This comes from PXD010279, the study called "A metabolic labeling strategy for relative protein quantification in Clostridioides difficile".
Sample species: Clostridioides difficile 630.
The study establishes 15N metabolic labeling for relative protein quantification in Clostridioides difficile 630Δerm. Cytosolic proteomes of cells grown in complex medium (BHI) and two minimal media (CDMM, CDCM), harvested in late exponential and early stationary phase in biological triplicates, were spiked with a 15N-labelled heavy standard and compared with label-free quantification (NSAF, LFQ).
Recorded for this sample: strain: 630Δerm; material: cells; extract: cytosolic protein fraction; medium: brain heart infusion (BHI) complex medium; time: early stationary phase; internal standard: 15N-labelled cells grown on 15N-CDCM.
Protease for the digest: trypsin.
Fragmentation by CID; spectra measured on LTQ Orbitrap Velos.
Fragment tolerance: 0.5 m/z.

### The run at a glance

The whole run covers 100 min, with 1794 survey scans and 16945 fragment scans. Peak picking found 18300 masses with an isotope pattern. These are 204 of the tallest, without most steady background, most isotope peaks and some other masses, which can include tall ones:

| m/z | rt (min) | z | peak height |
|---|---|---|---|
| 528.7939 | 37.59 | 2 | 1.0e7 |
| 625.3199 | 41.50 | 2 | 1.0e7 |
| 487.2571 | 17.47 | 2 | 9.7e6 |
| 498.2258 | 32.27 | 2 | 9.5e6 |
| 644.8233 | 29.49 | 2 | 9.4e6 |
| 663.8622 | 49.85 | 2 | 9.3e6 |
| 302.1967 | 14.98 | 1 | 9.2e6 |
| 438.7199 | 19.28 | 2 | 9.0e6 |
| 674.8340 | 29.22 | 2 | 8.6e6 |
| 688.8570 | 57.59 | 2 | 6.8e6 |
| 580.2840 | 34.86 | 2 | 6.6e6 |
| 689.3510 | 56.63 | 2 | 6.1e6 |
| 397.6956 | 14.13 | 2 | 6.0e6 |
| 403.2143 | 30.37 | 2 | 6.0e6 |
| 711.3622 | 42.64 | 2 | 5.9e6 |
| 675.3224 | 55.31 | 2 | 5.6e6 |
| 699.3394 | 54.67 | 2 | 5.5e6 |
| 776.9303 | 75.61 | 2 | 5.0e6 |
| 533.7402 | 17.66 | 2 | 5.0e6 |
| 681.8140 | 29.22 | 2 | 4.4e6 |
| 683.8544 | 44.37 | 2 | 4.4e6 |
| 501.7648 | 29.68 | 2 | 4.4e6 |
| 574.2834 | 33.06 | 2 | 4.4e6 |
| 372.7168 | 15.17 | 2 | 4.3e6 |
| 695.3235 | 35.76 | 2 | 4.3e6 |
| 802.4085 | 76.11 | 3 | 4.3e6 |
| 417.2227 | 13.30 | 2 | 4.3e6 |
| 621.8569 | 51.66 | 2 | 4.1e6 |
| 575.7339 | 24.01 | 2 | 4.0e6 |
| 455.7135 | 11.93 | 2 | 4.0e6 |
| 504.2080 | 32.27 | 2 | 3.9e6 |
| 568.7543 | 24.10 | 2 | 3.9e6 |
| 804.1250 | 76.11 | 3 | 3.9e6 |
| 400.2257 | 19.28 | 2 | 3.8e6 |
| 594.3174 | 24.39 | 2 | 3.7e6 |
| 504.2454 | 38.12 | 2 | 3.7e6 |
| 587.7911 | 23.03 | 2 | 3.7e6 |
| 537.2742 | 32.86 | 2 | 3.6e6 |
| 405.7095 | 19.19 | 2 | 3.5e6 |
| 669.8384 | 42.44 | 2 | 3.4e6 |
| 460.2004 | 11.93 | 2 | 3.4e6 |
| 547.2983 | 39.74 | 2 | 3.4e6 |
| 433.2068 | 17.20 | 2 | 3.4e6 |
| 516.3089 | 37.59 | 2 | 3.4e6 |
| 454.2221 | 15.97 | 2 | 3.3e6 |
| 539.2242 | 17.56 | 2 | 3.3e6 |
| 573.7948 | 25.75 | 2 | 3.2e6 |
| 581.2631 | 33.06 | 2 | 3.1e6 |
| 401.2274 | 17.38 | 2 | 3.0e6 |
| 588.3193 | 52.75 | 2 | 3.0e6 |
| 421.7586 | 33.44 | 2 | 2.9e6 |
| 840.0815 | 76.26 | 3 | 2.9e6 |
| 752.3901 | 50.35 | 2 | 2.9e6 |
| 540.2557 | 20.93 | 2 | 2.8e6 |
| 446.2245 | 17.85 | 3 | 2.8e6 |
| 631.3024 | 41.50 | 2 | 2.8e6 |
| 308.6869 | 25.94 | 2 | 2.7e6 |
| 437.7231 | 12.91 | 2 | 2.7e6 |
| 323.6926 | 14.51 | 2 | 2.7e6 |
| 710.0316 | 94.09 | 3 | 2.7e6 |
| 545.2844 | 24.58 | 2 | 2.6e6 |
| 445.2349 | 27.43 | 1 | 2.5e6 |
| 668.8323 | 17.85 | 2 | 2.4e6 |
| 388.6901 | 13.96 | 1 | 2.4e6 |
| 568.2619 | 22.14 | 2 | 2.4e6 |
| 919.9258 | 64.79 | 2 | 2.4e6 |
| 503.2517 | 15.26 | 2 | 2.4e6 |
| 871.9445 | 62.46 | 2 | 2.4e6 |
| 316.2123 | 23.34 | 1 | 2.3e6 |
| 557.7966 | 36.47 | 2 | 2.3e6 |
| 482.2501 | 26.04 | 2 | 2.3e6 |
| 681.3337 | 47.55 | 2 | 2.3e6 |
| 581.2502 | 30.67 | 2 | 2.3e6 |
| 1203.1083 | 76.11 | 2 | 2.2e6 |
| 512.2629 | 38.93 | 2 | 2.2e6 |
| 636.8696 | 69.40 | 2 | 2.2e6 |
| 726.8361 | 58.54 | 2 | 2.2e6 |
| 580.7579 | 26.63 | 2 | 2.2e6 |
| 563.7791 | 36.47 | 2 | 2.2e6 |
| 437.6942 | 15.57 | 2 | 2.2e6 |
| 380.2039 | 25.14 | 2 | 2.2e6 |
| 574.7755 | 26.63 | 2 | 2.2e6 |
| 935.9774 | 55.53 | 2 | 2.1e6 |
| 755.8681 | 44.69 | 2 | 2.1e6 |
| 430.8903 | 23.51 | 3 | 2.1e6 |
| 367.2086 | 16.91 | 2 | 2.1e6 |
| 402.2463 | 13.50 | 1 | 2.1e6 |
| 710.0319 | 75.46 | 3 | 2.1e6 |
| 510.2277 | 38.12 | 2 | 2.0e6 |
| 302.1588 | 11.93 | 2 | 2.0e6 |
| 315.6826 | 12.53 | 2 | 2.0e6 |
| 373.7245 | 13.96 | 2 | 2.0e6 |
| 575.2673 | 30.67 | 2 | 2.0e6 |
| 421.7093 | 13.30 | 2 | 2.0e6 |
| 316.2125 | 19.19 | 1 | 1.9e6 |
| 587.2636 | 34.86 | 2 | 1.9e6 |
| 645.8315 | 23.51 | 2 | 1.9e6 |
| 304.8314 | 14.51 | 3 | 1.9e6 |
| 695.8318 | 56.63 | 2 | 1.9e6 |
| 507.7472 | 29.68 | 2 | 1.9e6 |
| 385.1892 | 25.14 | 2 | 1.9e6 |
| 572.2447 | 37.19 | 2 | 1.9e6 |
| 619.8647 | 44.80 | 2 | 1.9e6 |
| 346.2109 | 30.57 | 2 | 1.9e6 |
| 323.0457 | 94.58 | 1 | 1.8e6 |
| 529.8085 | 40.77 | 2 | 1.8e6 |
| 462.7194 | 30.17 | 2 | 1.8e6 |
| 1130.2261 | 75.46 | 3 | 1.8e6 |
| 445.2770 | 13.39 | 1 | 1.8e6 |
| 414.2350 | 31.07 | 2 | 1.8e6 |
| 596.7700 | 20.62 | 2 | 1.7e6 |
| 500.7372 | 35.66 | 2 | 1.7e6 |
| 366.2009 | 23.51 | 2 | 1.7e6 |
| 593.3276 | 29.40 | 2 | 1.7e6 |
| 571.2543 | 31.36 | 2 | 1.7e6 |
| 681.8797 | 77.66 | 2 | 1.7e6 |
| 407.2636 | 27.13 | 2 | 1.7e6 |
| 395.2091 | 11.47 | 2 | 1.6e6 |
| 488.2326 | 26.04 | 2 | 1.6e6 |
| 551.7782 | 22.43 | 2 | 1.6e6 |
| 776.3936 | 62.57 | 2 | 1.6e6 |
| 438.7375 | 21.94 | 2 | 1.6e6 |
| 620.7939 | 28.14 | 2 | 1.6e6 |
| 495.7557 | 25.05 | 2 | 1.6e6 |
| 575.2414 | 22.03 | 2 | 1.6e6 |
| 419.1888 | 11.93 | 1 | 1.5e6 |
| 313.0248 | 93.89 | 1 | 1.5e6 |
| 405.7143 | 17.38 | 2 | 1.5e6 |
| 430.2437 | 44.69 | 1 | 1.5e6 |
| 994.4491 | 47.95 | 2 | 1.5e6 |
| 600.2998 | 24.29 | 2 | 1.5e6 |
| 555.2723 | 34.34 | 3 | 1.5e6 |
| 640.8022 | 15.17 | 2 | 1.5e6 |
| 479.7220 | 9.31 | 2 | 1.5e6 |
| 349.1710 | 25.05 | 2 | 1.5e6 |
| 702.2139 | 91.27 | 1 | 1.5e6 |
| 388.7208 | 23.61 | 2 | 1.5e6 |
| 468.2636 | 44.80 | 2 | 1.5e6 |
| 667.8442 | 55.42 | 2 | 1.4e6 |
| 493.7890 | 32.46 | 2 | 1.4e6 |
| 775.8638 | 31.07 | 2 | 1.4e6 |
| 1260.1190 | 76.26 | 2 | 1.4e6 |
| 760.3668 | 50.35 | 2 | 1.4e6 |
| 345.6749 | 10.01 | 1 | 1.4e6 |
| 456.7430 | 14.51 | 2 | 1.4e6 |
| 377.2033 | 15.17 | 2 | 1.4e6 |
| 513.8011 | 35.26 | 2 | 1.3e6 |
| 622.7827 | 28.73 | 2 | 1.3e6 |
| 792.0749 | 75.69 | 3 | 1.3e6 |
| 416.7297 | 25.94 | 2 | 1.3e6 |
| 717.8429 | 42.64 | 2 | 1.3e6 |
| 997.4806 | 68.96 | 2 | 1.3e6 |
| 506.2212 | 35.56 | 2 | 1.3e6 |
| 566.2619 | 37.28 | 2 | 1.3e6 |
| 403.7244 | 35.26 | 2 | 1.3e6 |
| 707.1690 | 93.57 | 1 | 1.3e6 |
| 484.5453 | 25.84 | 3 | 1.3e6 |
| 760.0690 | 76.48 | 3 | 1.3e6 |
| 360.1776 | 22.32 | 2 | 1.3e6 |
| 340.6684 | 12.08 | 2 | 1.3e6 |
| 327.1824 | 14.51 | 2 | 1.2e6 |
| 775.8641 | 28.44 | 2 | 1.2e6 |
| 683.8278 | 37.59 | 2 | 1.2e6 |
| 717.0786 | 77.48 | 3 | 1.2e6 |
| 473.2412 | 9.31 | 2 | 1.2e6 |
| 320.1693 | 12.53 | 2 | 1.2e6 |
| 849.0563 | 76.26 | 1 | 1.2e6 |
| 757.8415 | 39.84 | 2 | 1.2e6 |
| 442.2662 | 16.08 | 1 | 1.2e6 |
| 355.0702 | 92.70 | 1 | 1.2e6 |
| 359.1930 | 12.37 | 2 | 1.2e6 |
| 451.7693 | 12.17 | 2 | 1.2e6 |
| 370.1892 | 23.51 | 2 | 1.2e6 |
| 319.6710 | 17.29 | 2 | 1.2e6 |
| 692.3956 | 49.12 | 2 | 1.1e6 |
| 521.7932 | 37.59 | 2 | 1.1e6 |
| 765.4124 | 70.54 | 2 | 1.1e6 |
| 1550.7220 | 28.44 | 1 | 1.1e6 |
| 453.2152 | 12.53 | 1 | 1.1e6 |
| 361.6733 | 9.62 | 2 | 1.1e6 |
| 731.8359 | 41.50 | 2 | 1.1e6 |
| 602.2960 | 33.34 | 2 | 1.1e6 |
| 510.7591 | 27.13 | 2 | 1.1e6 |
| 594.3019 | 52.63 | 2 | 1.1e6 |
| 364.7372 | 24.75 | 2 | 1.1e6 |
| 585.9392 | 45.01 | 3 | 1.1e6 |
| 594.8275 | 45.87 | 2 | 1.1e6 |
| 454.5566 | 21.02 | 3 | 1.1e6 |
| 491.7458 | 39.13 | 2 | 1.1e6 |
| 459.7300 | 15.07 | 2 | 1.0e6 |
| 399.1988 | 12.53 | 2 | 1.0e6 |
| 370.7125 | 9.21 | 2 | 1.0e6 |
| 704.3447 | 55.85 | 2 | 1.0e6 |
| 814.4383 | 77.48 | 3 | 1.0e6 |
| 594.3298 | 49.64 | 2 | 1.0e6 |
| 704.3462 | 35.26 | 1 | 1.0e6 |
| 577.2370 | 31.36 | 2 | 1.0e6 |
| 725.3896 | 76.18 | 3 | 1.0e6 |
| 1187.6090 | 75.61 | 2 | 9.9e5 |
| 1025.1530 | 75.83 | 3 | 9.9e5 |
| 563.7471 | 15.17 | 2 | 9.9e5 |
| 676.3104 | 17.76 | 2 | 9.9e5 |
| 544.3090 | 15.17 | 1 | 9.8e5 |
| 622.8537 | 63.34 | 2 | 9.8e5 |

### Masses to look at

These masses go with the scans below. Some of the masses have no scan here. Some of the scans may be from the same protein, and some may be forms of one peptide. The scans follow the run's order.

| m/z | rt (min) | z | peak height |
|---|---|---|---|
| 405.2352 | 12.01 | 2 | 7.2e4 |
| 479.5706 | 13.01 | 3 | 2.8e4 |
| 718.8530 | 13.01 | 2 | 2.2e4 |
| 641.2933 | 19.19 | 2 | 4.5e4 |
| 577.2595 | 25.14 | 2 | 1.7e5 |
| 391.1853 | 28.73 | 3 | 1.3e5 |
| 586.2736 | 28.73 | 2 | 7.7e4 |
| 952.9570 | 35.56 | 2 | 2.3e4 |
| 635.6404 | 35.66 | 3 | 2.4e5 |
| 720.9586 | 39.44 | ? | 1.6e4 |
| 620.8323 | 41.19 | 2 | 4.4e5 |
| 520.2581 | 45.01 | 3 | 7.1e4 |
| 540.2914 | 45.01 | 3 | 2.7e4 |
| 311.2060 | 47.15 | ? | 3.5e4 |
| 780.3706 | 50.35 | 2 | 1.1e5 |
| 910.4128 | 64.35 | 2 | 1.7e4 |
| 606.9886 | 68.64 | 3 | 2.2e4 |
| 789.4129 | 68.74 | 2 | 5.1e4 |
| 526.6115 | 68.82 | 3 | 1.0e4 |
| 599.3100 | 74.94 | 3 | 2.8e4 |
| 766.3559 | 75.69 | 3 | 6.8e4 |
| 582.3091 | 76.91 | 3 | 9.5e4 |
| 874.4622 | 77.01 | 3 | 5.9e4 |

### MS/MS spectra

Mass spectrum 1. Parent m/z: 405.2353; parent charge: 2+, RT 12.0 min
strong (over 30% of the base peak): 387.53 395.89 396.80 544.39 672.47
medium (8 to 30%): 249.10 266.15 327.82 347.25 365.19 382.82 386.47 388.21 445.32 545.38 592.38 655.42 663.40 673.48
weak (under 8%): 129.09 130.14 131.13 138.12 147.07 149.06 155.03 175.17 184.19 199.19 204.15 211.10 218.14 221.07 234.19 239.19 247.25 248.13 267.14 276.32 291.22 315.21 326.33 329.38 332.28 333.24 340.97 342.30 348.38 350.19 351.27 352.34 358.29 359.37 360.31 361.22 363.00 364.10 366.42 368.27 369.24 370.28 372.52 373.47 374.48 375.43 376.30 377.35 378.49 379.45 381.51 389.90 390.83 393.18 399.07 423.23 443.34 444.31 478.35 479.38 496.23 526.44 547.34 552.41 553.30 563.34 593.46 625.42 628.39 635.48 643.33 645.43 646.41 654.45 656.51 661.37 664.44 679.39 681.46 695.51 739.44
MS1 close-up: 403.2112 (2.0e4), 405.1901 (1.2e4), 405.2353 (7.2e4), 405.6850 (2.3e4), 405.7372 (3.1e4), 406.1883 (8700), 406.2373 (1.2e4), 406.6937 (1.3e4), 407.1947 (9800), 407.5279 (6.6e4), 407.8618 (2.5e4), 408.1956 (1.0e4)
Explained peaks:
y1 +K: 147.07
y2 +A: 218.14
y3 +N: 332.28
y4 +L: 445.32
y5 +V: 544.39
y6 +Q: 672.47
b2 +HQ: 266.15
b3 +V: 365.19
b4 +L: 478.35
b5 +N: 592.38
b6 +A: 663.40
y1-H2O: 129.09
y3-NH3: 315.21
y6-NH3: 655.42
b2-H2O: 248.13
b2-NH3: 249.10
b3-H2O: 347.25
b6-H2O: 645.43
b6-NH3: 646.41
p-H2O²⁺: 395.89
b4 iso1: 479.38
y5 iso1: 545.38
b5 iso1: 593.46
y6-NH3 iso1: 656.51
b6 iso1: 664.44
y6 iso1: 673.48
Candidate: HQVLNAK, probability 0.99
Source protein: Protein translocase subunit SecA 2 (secA2, Q183M9)

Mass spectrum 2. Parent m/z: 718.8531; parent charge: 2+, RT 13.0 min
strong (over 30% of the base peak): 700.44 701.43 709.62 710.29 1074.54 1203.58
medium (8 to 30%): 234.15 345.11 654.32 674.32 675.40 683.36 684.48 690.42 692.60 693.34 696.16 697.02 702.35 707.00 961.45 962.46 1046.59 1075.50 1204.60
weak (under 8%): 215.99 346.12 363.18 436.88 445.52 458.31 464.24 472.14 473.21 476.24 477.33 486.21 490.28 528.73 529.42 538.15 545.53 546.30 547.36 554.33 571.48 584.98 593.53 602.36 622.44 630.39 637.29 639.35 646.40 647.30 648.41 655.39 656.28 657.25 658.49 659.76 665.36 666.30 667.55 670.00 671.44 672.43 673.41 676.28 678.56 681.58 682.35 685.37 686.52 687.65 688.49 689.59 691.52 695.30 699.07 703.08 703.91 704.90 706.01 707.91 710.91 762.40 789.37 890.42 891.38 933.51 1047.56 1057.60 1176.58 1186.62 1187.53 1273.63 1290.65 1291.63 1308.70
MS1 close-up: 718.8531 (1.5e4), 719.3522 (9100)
Explained peaks:
y2 +SK: 234.15
y3 +E: 363.18
y4 +I: 476.24
y5 +A: 547.36
y6 +T: 648.41
y7 +N: 762.40
b3 +RTS: 345.11
b5 +SN: 546.30
b6 +E: 675.40
b7 +N: 789.37
b8 +T: 890.42
b9 +A: 961.45
b10 +I: 1074.54
b11 +E: 1203.58
b12 +S: 1290.65
y4-H2O: 458.31
y6-H2O: 630.39
b6-H2O: 657.25
b10-NH3: 1057.60
b11-NH3: 1186.62
b12-NH3: 1273.63
a9: 933.51
a10: 1046.59
p-H2O²⁺: 709.62
b6 iso1: 676.28
b9 iso1: 962.46
b11-NH3 iso1: 1187.53
b11 iso1: 1204.60
b12 iso1: 1291.63
Candidate: RTSSNENTAIESK, probability 0.99
Source protein: Protein translocase subunit SecA 2 (secA2, Q183M9)

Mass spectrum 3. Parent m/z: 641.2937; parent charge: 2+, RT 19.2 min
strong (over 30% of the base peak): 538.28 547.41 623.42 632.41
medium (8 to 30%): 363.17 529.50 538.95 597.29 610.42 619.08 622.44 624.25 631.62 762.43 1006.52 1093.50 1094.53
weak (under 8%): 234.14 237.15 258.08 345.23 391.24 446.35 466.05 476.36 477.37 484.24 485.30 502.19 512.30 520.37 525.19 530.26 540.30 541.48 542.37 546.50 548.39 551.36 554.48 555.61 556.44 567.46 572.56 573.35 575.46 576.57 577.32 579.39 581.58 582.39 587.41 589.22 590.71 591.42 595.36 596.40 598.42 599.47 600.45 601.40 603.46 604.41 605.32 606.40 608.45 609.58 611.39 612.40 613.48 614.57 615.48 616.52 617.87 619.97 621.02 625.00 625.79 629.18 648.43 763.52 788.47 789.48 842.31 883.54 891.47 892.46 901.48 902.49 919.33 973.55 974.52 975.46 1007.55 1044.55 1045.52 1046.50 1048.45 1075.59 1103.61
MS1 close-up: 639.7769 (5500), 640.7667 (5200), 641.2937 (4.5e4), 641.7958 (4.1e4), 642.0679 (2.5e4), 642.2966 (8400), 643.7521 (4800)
Against scan 2, this peptide measures about 155.12 Da lighter. The peaks in common include scan 2's y2, y3, y4, y6 and y7. Moved by the same mass: that scan's b5 to 391.24 (b4 here), b11 to 1048.45 (b10 here).
Explained peaks:
y2 +SK: 234.14
y3 +E: 363.17
y4 +I: 476.36
y6 +TA: 648.43
y7 +N: 762.43
y9 +N(+0.98)E: 1006.52
y10 +S: 1093.50
b4: 391.24
b10: 1048.45
y3-H2O: 345.23
y10-H2O²⁺: 538.28
b3-H2O: 258.08
b5-H2O: 502.19
b9-H2O: 901.48
y5 or y10²⁺: 547.41
p-H2O²⁺: 632.41
y7 iso1: 763.52
y9 iso1: 1007.55
y10 iso1: 1094.53
Candidate: TSSN(+0.98)ENTAIESK, probability 0.99
Source protein: Protein translocase subunit SecA 2 (secA2, Q183M9)

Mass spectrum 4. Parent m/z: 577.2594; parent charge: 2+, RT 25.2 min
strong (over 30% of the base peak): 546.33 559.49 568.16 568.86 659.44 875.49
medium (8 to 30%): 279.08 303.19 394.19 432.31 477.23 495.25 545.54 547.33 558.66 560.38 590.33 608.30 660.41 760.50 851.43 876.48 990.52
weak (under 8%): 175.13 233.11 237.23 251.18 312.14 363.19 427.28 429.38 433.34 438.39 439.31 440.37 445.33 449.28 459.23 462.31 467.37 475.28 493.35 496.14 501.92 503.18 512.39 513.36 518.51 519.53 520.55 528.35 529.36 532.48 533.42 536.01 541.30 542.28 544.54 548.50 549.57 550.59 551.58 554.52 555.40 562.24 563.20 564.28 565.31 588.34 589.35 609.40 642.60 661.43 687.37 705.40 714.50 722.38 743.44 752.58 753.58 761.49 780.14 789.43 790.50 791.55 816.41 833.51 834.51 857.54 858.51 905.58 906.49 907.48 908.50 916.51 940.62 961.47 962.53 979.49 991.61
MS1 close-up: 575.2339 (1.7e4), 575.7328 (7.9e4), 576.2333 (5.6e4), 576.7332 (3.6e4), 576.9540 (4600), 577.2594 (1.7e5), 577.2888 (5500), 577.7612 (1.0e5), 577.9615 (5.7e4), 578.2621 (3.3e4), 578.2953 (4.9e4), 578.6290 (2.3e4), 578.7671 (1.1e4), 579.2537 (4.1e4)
Explained peaks:
y1 +R: 175.13
y2 +Q: 303.19
y3 +E: 432.31
y4 +N: 546.33
y5 +I: 659.44
y6 +T: 760.50
y7 +D: 875.49
y8 +D: 990.52
b2 +YD: 279.08
b3 +D: 394.19
b4 +T: 495.25
b5 +I: 608.30
b6 +N: 722.38
b7 +E: 851.43
b8 +Q: 979.49
y4-H2O: 528.35
y6-NH3: 743.44
y7-H2O: 857.54
b4-H2O: 477.23
b5-H2O: 590.33
b6-NH3: 705.40
b8-H2O: 961.47
b8-NH3: 962.53
a2: 251.18
p-H2O²⁺: 568.16
y3 iso1: 433.34
b4 iso1: 496.14
y4 iso1: 547.33
b5 iso1: 609.40
y5 iso1: 660.41
y6 iso1: 761.49
y7 iso1: 876.48
y8 iso1: 991.61
Candidate: YDDTINEQR, probability 0.99
Source protein: Protein translocase subunit SecA 2 (secA2, Q183M9)

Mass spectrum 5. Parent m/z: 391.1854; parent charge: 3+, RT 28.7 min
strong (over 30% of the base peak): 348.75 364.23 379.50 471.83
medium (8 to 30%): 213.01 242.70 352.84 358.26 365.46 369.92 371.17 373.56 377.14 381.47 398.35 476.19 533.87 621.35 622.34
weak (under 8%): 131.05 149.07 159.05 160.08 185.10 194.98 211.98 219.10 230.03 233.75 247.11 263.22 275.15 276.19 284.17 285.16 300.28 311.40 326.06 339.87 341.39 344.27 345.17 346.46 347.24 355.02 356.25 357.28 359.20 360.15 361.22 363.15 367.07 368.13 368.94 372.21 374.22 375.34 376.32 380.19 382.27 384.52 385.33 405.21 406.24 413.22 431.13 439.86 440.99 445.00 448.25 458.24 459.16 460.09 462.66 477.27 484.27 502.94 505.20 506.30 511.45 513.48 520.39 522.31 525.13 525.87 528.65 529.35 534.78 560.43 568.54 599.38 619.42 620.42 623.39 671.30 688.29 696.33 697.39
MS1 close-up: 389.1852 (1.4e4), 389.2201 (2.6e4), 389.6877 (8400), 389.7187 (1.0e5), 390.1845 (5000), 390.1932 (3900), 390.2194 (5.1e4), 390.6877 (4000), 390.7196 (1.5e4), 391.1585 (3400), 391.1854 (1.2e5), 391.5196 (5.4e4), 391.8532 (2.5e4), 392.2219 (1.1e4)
Explained peaks:
y3 +SHK: 371.17
y4 +L: 484.27
y4²⁺: 242.70
y5 +D: 599.38
y6 +P: 696.33
y6²⁺: 348.75
y7²⁺ +V: 398.35
y8²⁺ +M(+15.99): 471.83
y9³⁺ +N: 352.84
b2 +DN: 230.03
b3 +M(+15.99): 377.14
b4 +V: 476.19
b6 +PD: 688.29
b2-NH3: 213.01
b4-NH3: 459.16
y3 iso1: 372.21
b4 iso1: 477.27
y6 iso1: 697.39
Candidate: DNM(+15.99)VPDLSHK, probability 0.99
Source protein: Protein translocase subunit SecA 2 (secA2, Q183M9)

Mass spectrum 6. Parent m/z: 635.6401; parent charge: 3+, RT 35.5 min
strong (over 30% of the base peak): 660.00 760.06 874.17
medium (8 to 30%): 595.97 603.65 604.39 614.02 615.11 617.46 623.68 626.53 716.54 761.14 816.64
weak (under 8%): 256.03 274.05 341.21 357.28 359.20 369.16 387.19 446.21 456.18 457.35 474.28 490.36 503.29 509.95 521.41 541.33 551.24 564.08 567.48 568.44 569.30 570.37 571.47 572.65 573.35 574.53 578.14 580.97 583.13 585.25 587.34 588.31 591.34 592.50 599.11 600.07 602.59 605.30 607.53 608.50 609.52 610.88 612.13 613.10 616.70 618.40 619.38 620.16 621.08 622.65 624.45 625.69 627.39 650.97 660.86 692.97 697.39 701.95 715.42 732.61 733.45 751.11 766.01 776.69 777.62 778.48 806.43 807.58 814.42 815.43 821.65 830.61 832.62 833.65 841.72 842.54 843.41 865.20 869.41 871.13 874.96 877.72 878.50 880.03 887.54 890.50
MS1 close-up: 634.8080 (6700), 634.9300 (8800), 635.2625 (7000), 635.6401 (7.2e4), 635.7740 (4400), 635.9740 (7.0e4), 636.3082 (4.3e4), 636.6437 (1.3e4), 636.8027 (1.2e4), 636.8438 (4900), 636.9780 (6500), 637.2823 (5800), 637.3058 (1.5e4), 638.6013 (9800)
Explained peaks:
y4: 503.29
y7 +EEE: 890.50
y9²⁺ +DK: 567.48
y10²⁺ +G: 595.97
y12²⁺ +GA: 660.00
y13²⁺ +L: 716.54
y14²⁺ +S: 760.06
y15²⁺ +I: 816.64
y16²⁺ +D: 874.17
b3 +GTD: 274.05
b4 +I: 387.19
b5 +S: 474.28
b6 +L: 587.34
b8 +GA: 715.42
b6 iso1: 588.31
Candidate: GTDISLGAGDKEEEQEVK, probability 0.99
Source protein: Protein translocase subunit SecA 2 (secA2, Q183M9)

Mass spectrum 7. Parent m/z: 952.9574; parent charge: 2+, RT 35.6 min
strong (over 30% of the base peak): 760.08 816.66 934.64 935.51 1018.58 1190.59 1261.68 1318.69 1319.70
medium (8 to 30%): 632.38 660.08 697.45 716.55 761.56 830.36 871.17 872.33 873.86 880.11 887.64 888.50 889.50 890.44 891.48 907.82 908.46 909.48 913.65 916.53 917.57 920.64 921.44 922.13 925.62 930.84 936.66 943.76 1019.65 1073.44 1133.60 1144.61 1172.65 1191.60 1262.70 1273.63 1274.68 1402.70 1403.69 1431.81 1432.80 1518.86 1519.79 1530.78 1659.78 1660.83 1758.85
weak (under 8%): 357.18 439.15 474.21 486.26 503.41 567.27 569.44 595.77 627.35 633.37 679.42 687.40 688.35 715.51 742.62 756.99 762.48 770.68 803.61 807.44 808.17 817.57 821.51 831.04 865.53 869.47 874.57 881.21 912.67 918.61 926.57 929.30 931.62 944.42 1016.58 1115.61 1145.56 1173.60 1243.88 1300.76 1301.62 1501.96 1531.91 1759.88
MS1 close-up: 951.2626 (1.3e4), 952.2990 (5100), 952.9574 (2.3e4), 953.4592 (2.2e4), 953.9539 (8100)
The same neutral mass as scan 6, at another charge and at about the same time. The peaks in common include that scan's y4, y7, y9²⁺, y10²⁺, y12²⁺, y13²⁺, y14²⁺ and y15²⁺.
Explained peaks:
y4: 503.41
y5 +E: 632.38
y6 +E: 761.56
y7 +E: 890.44
y8 +K: 1018.58
y9 +D: 1133.60
y9²⁺: 567.27
y10 +G: 1190.59
y10²⁺: 595.77
y11 +A: 1261.68
y12 +G: 1318.69
y12²⁺: 660.08
y13 +L: 1431.81
y13²⁺: 716.55
y14 +S: 1518.86
y14²⁺: 760.08
y15²⁺ +I: 816.66
b5: 474.21
b8 +LGA: 715.51
b12: 1144.61
b13 +E: 1273.63
b14 +E: 1402.70
b15 +Q: 1530.78
b16 +E: 1659.78
b17 +V: 1758.85
b17²⁺: 880.11
y3-H2O: 357.18
y4-NH3: 486.26
y9-H2O: 1115.61
y10-H2O: 1172.65
y12-H2O: 1300.76
b6-H2O: 569.44
b7-NH3: 627.35
b8-H2O: 697.45
b10-H2O: 869.47
a8: 687.40
y5 iso1: 633.37
y6 iso1: 762.48
y7 iso1: 891.48
y8 iso1: 1019.65
b12 iso1: 1145.56
y10 iso1: 1191.60
y11 iso1: 1262.70
b13 iso1: 1274.68
y12 iso1: 1319.70
b14 iso1: 1403.69
y13 iso1: 1432.80
y14 iso1: 1519.79
b15 iso1: 1531.91
b16 iso1: 1660.83
b17 iso1: 1759.88
Candidate: GTDISLGAGDKEEEQEVK, probability 0.99
Source protein: Protein translocase subunit SecA 2 (secA2, Q183M9)

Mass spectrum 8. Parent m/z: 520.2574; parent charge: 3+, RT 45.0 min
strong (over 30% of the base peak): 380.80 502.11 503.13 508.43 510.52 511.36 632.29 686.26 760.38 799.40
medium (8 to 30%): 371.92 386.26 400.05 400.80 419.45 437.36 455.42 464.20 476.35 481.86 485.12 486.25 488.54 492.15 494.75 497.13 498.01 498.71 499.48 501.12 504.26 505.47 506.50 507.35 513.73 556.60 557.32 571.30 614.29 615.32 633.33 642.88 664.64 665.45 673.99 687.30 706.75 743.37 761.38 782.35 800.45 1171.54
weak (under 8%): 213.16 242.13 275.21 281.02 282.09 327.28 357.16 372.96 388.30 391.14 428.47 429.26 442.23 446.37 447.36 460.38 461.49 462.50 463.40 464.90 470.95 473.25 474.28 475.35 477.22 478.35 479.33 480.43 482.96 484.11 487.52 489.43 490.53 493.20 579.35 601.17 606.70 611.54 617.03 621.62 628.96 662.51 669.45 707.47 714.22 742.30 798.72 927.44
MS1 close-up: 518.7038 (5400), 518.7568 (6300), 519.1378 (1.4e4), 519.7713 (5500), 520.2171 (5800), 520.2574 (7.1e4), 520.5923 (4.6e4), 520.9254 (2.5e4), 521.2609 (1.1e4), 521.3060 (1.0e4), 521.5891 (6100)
Explained peaks:
y2 +QK: 275.21
y3 +I: 388.30
y4 +D: 503.13
y5 +E: 632.29
y6 +Q: 760.38
y6²⁺: 380.80
y7²⁺ +I: 437.36
y8²⁺ +D: 494.75
y11²⁺ +NDE: 673.99
b2 +VL: 213.16
b3 +N: 327.28
b4 +D: 442.23
b5 +E: 571.30
b6 +D: 686.26
b7 +I: 799.40
b7²⁺: 400.05
b8 +Q: 927.44
b8²⁺: 464.20
b10 +ED: 1171.54
b11²⁺ +I: 642.88
b12²⁺ +Q: 706.75
y5-H2O: 614.29
y5-NH3: 615.32
y6-H2O: 742.30
y6-NH3: 743.37
b7-NH3: 782.35
b8-H2O²⁺: 455.42
y5 iso1: 633.33
b6 iso1: 687.30
y6 iso1: 761.38
b7 iso1: 800.45
Candidate: VLNDEDIQEDIQK, probability 0.99
Source protein: Protein translocase subunit SecA 2 (secA2, Q183M9)

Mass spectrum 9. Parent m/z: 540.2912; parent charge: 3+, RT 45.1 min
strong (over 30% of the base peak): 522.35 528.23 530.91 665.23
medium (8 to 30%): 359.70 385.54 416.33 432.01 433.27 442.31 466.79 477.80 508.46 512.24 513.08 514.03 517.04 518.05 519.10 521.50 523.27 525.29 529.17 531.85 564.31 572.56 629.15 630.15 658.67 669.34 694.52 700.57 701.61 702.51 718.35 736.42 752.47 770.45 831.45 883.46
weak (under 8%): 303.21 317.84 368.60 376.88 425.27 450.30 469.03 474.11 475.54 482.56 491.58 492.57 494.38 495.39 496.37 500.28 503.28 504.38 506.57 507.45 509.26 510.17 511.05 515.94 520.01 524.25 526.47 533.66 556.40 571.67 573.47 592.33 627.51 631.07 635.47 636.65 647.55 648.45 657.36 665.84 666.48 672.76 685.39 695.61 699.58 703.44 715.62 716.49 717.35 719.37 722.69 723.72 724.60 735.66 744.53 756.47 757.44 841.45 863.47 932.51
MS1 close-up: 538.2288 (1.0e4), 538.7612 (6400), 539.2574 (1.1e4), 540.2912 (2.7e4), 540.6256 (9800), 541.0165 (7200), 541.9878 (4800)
Explained peaks:
y3 +AGR: 303.21
y4 +M(+15.99): 450.30
y5 +N: 564.31
y6 +T: 665.23
y7 +A: 736.42
b6: 556.40
b7 +I: 669.34
b8 +T: 770.45
b9 +I: 883.46
b9²⁺: 442.31
b10²⁺ +A: 477.80
b11²⁺ +T: 528.23
b14²⁺ +NM(+15.99)A: 694.52
y7-H2O: 718.35
y4-NH3 or b9-H2O²⁺: 433.27
Candidate: AGKLDAITIATNM(+15.99)AGR, probability 0.99
Source protein: Protein translocase subunit SecA 2 (secA2, Q183M9)

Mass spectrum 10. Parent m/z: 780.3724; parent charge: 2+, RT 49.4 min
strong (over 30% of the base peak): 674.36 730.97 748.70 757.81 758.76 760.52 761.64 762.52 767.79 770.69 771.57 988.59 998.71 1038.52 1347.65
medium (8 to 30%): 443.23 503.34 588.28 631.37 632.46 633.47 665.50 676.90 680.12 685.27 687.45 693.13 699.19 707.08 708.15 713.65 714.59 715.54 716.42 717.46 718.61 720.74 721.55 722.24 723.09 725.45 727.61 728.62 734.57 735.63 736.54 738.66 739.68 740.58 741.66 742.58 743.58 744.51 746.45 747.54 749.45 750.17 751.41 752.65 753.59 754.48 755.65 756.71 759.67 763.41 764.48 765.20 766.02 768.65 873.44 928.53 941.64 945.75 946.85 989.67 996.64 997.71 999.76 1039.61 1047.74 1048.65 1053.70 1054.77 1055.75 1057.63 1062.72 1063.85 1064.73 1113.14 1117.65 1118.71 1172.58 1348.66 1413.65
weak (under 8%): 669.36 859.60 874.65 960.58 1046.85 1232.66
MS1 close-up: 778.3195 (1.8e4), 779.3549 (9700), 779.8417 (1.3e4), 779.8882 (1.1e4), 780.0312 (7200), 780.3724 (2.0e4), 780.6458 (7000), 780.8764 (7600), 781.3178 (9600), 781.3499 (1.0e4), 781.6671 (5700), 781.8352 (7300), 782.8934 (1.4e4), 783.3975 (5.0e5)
Relative to scan 8, this peptide measures about 0.98 Da heavier. Shared peaks include that scan's y4, y5, y6 and y11²⁺.
Explained peaks:
y4: 503.34
y5 +E: 632.46
y6 +Q: 760.52
y7 +I: 873.44
y8 +D: 988.59
y9 +E: 1117.65
y10 +D: 1232.66
y11 +N(+0.98): 1347.65
y11²⁺: 674.36
y12²⁺ +L: 730.97
b4: 443.23
b6 +ED: 687.45
b8 +IQ: 928.53
b9 +E: 1057.63
b10 +D: 1172.58
b12 +IQ: 1413.65
b6-H2O: 669.36
y5 iso1: 633.47
y8 iso1: 989.67
y9 iso1: 1118.71
y11 iso1: 1348.66
Candidate: VLN(+0.98)DEDIQEDIQK, probability 0.99
Source protein: Protein translocase subunit SecA 2 (secA2, Q183M9)

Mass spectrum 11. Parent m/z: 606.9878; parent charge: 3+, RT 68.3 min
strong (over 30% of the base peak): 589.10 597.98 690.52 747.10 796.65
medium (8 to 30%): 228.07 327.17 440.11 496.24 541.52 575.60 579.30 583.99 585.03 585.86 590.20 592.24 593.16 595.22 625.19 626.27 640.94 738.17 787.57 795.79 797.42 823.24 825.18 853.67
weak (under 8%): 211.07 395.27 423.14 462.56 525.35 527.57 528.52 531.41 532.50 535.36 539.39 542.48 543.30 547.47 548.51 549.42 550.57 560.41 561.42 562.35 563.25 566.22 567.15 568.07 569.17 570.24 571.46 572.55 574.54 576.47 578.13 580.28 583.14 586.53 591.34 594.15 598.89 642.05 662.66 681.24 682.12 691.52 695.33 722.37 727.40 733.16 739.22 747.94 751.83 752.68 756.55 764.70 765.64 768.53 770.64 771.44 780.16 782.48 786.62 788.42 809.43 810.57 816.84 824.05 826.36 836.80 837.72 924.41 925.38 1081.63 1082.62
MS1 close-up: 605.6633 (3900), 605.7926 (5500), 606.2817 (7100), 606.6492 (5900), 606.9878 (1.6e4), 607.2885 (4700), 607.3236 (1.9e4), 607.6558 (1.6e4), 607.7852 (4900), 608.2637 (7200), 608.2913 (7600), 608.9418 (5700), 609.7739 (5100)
Explained peaks:
y4: 496.24
y5 +E: 625.19
y8 +DAL: 924.41
y11²⁺ +DKI: 640.94
y12²⁺ +V: 690.52
y13²⁺ +I: 747.10
y14²⁺ +V: 796.65
y15²⁺ +N: 853.67
b2 +LN: 228.07
b3 +V: 327.17
b5 +IV: 539.39
b7 +DK: 782.48
b10 +IDA: 1081.63
b10²⁺: 541.52
b11²⁺ +L: 597.98
y14-H2O²⁺: 787.57
b2-NH3: 211.07
y6 or y13-H2O²⁺: 738.17
y5 iso1: 626.27
y8 iso1: 925.38
Candidate: LNVIVDKIDALEDSM(+15.99)K, probability 0.99
Source protein: Protein translocase subunit SecA 2 (secA2, Q183M9)

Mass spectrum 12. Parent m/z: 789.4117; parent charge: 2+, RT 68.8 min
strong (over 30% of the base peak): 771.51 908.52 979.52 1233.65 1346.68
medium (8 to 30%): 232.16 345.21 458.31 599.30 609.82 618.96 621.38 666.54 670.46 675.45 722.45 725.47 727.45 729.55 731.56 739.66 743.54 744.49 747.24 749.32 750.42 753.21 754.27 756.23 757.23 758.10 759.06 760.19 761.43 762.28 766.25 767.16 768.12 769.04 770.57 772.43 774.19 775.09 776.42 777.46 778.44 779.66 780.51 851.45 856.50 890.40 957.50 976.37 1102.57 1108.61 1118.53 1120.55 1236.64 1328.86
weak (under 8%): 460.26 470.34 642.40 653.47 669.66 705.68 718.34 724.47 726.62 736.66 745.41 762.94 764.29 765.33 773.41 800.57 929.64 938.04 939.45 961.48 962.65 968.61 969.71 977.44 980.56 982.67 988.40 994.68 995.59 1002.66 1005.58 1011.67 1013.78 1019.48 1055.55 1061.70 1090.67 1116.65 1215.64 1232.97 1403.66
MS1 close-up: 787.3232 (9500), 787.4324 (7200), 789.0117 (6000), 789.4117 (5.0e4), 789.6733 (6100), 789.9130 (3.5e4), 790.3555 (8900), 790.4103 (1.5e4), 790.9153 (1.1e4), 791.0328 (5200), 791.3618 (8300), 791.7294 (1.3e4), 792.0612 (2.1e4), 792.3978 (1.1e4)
Explained peaks:
y2 +GR: 232.16
y3 +I: 345.21
y4 +L: 458.31
y5 +Y: 621.38
y6 +T: 722.45
y7 +E: 851.45
y8 +G: 908.52
y9 +A: 979.52
y10 +E: 1108.61
y11 +Q: 1236.64
y11²⁺: 618.96
y12²⁺ +I: 675.45
b4: 470.34
b5 +E: 599.30
b6 +A: 670.46
b7 +G: 727.45
b8 +E: 856.50
b9 +T: 957.50
b10 +Y: 1120.55
b11 +L: 1233.65
b12 +I: 1346.68
b13 +G: 1403.66
y9-H2O: 961.48
y10-H2O: 1090.67
b6-NH3: 653.47
b9-H2O: 939.45
b10-H2O: 1102.57
b11-H2O: 1215.64
a6: 642.40
y9 iso1: 980.56
Candidate: DIIQEAGETYLIGR, probability 0.99
Source protein: Protein translocase subunit SecA 2 (secA2, Q183M9)

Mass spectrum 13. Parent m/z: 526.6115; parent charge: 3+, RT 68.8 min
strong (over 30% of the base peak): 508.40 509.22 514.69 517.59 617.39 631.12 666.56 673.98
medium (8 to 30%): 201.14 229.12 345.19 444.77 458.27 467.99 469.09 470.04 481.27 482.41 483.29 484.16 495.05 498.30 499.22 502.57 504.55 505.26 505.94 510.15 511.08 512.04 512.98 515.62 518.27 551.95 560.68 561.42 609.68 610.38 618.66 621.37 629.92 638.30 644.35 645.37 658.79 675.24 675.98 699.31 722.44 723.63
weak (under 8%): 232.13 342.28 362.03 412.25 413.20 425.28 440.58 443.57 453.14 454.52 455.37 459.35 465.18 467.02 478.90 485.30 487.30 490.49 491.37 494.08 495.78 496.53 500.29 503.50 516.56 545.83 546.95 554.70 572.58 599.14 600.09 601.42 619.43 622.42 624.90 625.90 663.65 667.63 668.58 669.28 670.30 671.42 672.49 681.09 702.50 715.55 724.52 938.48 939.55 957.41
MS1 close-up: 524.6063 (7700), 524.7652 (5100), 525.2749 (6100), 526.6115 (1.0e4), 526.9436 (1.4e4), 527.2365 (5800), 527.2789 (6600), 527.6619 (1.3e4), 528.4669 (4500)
The same neutral mass as scan 12, at another charge and at about the same time. Shared peaks include scan 12's b6, b9, y2, y3, y4, y5, y6 and y12²⁺.
Explained peaks:
y2 +GR: 232.13
y3 +I: 345.19
y4 +L: 458.27
y5 +Y: 621.37
y6 +T: 722.44
y12²⁺: 675.24
b2 +DI: 229.12
b3 +I: 342.28
b6 +QEA: 670.30
b9 +GET: 957.41
b10²⁺ +Y: 560.68
b11²⁺ +L: 617.39
b12²⁺ +I: 673.98
y12-H2O²⁺: 666.56
b10-H2O²⁺: 551.95
a2: 201.14
y4 iso1: 459.35
Candidate: DIIQEAGETYLIGR, probability 0.99
Source protein: Protein translocase subunit SecA 2 (secA2, Q183M9)

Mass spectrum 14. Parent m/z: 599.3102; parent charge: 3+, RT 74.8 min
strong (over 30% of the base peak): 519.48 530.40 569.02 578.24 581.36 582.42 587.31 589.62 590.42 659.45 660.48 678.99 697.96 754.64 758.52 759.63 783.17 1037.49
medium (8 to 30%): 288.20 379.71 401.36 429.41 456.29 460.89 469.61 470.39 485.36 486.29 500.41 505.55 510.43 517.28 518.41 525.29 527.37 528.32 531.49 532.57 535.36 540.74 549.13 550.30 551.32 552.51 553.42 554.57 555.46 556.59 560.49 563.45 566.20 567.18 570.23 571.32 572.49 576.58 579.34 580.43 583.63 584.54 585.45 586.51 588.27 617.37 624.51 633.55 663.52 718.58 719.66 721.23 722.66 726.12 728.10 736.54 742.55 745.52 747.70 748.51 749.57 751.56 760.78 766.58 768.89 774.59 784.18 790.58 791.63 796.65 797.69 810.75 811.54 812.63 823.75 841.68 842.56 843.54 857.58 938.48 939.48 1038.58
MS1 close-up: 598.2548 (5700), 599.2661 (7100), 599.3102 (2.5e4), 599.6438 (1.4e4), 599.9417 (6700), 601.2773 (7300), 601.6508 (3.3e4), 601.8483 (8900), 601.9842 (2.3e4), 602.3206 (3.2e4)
Explained peaks:
y2 +IR: 288.20
y3 +I: 401.36
y4 +E: 530.40
y5 +E: 659.45
y6 +V: 758.52
y7 +V: 857.58
y7²⁺: 429.41
y12²⁺: 718.58
y13²⁺ +E: 783.17
b5: 617.37
b8 +YSA: 938.48
b9 +V: 1037.49
b9²⁺: 519.48
b10²⁺ +V: 569.02
b11²⁺ +E: 633.55
b12²⁺ +E: 697.96
b13²⁺ +I: 754.64
y4 iso1: 531.49
y5 iso1: 660.48
y6 iso1: 759.63
b8 iso1: 939.48
b9 iso1: 1038.58
Candidate: TEEEKYSAVVEEIIR via the M+1 peak, probability 0.99
Source protein: Protein translocase subunit SecA 2 (secA2, Q183M9)

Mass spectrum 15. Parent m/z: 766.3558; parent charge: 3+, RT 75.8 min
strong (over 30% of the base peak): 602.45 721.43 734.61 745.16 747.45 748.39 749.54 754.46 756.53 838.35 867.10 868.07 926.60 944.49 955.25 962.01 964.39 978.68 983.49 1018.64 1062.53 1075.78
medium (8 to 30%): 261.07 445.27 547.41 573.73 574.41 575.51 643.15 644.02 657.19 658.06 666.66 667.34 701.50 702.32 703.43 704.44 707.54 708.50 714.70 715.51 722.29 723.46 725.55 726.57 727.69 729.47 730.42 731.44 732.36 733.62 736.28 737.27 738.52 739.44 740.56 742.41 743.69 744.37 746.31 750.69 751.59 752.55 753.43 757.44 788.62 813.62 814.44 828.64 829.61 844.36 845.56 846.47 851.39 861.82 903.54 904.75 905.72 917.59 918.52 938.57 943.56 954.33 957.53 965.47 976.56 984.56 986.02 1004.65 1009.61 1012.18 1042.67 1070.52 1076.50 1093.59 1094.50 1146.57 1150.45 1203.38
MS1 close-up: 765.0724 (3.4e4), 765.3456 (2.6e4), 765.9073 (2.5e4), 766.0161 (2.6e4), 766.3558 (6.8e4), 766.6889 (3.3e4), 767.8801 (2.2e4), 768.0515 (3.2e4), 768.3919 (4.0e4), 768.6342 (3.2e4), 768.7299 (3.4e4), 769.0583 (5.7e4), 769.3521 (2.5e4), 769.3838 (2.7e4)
Explained peaks:
y4: 445.27
y5 +E: 574.41
y6 +F: 721.43
y8 +DM(+15.99): 983.49
y9 +Y: 1146.57
y9²⁺: 573.73
y10²⁺ +G: 602.45
y12²⁺ +LE: 723.46
y17²⁺: 1042.67
b7: 851.39
b8 +L: 964.39
b9 +E: 1093.59
b9²⁺: 547.41
b13²⁺: 788.62
b14²⁺ +F: 861.82
b15²⁺ +E: 926.60
b16²⁺ +A: 962.01
b17²⁺ +L: 1018.64
b18²⁺ +N: 1075.78
y6-NH3: 704.44
y6 iso1: 722.29
y8 iso1: 984.56
b9 iso1: 1094.50
Candidate: DPFKEYALEGYDM(+15.99)FEALNK via the M+1 peak, probability 0.99
Source protein: Protein translocase subunit SecA 2 (secA2, Q183M9)

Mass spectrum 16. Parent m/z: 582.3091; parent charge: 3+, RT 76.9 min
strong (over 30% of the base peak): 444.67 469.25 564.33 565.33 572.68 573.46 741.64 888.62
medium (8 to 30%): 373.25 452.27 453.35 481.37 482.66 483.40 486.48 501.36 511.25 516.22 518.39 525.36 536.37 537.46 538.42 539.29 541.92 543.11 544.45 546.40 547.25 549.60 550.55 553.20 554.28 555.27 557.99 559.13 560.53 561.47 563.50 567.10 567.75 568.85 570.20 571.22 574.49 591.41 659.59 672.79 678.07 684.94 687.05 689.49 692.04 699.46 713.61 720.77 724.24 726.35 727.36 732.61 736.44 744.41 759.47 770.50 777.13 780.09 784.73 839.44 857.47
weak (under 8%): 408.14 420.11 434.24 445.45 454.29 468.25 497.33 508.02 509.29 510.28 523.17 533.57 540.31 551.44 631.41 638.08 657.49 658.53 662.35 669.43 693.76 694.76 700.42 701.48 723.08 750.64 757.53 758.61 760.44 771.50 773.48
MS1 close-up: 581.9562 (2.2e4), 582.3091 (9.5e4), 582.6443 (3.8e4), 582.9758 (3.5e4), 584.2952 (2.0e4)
Explained peaks:
y5: 591.41
y8 +PEA: 888.62
y8²⁺: 444.67
y9²⁺ +L: 501.36
y10²⁺ +I: 557.99
y14²⁺: 780.09
b5: 516.22
b6 +D: 631.41
b7 +I: 744.41
b8 +L: 857.47
b13²⁺: 687.05
b14²⁺ +V: 736.44
y5-H2O: 573.46
y7-H2O: 773.48
b7-H2O: 726.35
y3 or a4: 373.25
y5-H2O iso1: 574.49
Candidate: GETLDDILPEAFAVVR, probability 0.99
Source protein: Protein translocase subunit SecA 2 (secA2, Q183M9)

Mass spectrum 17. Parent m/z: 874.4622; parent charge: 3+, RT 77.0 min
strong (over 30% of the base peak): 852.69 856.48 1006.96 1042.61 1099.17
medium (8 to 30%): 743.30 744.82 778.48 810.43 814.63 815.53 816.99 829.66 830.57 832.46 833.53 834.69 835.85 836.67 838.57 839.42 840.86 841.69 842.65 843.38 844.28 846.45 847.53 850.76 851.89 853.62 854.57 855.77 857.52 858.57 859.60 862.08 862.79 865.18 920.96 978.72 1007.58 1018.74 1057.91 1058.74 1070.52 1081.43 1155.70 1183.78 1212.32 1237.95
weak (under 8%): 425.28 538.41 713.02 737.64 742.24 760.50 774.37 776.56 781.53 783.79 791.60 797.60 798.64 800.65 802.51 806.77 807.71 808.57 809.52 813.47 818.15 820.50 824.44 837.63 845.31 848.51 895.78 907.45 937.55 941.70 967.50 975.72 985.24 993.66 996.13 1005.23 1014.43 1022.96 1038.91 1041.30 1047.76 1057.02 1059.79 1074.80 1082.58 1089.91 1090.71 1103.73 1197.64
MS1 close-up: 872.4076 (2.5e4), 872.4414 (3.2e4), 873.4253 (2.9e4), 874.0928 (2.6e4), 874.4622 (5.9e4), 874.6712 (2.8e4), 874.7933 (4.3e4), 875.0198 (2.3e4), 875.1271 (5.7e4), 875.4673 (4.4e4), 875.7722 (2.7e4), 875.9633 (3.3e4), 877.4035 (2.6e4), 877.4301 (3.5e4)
Explained peaks:
y7: 778.48
y8 +E: 907.45
y9 +Y: 1070.52
y10 +L: 1183.78
y12²⁺ +LK: 713.02
y16²⁺: 920.96
y17²⁺ +D: 978.72
y18²⁺ +G: 1006.96
y19²⁺ +A: 1042.61
y20²⁺ +I: 1099.17
y21²⁺ +I: 1155.70
y22²⁺ +L: 1212.32
b4: 425.28
b5 +I: 538.41
b8 +AGD: 781.53
b9 +G: 838.57
b12 +DED: 1197.64
b15²⁺ +LKL: 776.56
b9-H2O: 820.50
Candidate: TPLIIAGDGDEDLKLYELANSFVK, probability 0.99
Source protein: Protein translocase subunit SecA 2 (secA2, Q183M9)

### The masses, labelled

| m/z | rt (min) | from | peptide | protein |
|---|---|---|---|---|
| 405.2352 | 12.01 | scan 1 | HQVLNAK | secA2 |
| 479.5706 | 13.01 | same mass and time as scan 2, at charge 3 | RTSSNENTAIESK | secA2 |
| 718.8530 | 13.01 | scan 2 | RTSSNENTAIESK | secA2 |
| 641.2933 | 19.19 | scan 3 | TSSN(+0.98)ENTAIESK | secA2 |
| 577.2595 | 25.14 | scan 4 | YDDTINEQR | secA2 |
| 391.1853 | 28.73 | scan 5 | DNM(+15.99)VPDLSHK | secA2 |
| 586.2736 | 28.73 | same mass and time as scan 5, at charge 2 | DNM(+15.99)VPDLSHK | secA2 |
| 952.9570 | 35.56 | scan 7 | GTDISLGAGDKEEEQEVK | secA2 |
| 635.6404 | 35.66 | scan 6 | GTDISLGAGDKEEEQEVK | secA2 |
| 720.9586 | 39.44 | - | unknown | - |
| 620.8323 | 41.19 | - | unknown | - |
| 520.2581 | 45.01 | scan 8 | VLNDEDIQEDIQK | secA2 |
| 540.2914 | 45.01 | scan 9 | AGKLDAITIATNM(+15.99)AGR | secA2 |
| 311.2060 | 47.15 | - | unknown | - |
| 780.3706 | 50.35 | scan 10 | VLN(+0.98)DEDIQEDIQK | secA2 |
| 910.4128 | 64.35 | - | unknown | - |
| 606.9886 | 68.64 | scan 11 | LNVIVDKIDALEDSM(+15.99)K | secA2 |
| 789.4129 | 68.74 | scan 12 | DIIQEAGETYLIGR | secA2 |
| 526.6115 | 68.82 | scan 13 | DIIQEAGETYLIGR | secA2 |
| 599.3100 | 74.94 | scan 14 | TEEEKYSAVVEEIIR via the M+1 peak | secA2 |
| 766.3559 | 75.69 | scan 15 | DPFKEYALEGYDM(+15.99)FEALNK via the M+1 peak | secA2 |
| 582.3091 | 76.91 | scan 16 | GETLDDILPEAFAVVR | secA2 |
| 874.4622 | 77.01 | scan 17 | TPLIIAGDGDEDLKLYELANSFVK | secA2 |

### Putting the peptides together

- Scans 1, 2, 3, 4, 5, 6, 7, 8, 9, 10, 11, 12, 13, 14, 15, 16 and 17: 14 peptides of Protein translocase subunit SecA 2 (secA2, Q183M9). These scans cover residues 19-34, 55-70, 187-196, 219-242, 409-423, 455-461, 473-506, 566-578, 605-613, 623-635, 639-652 and 749-767 of its 781 residues.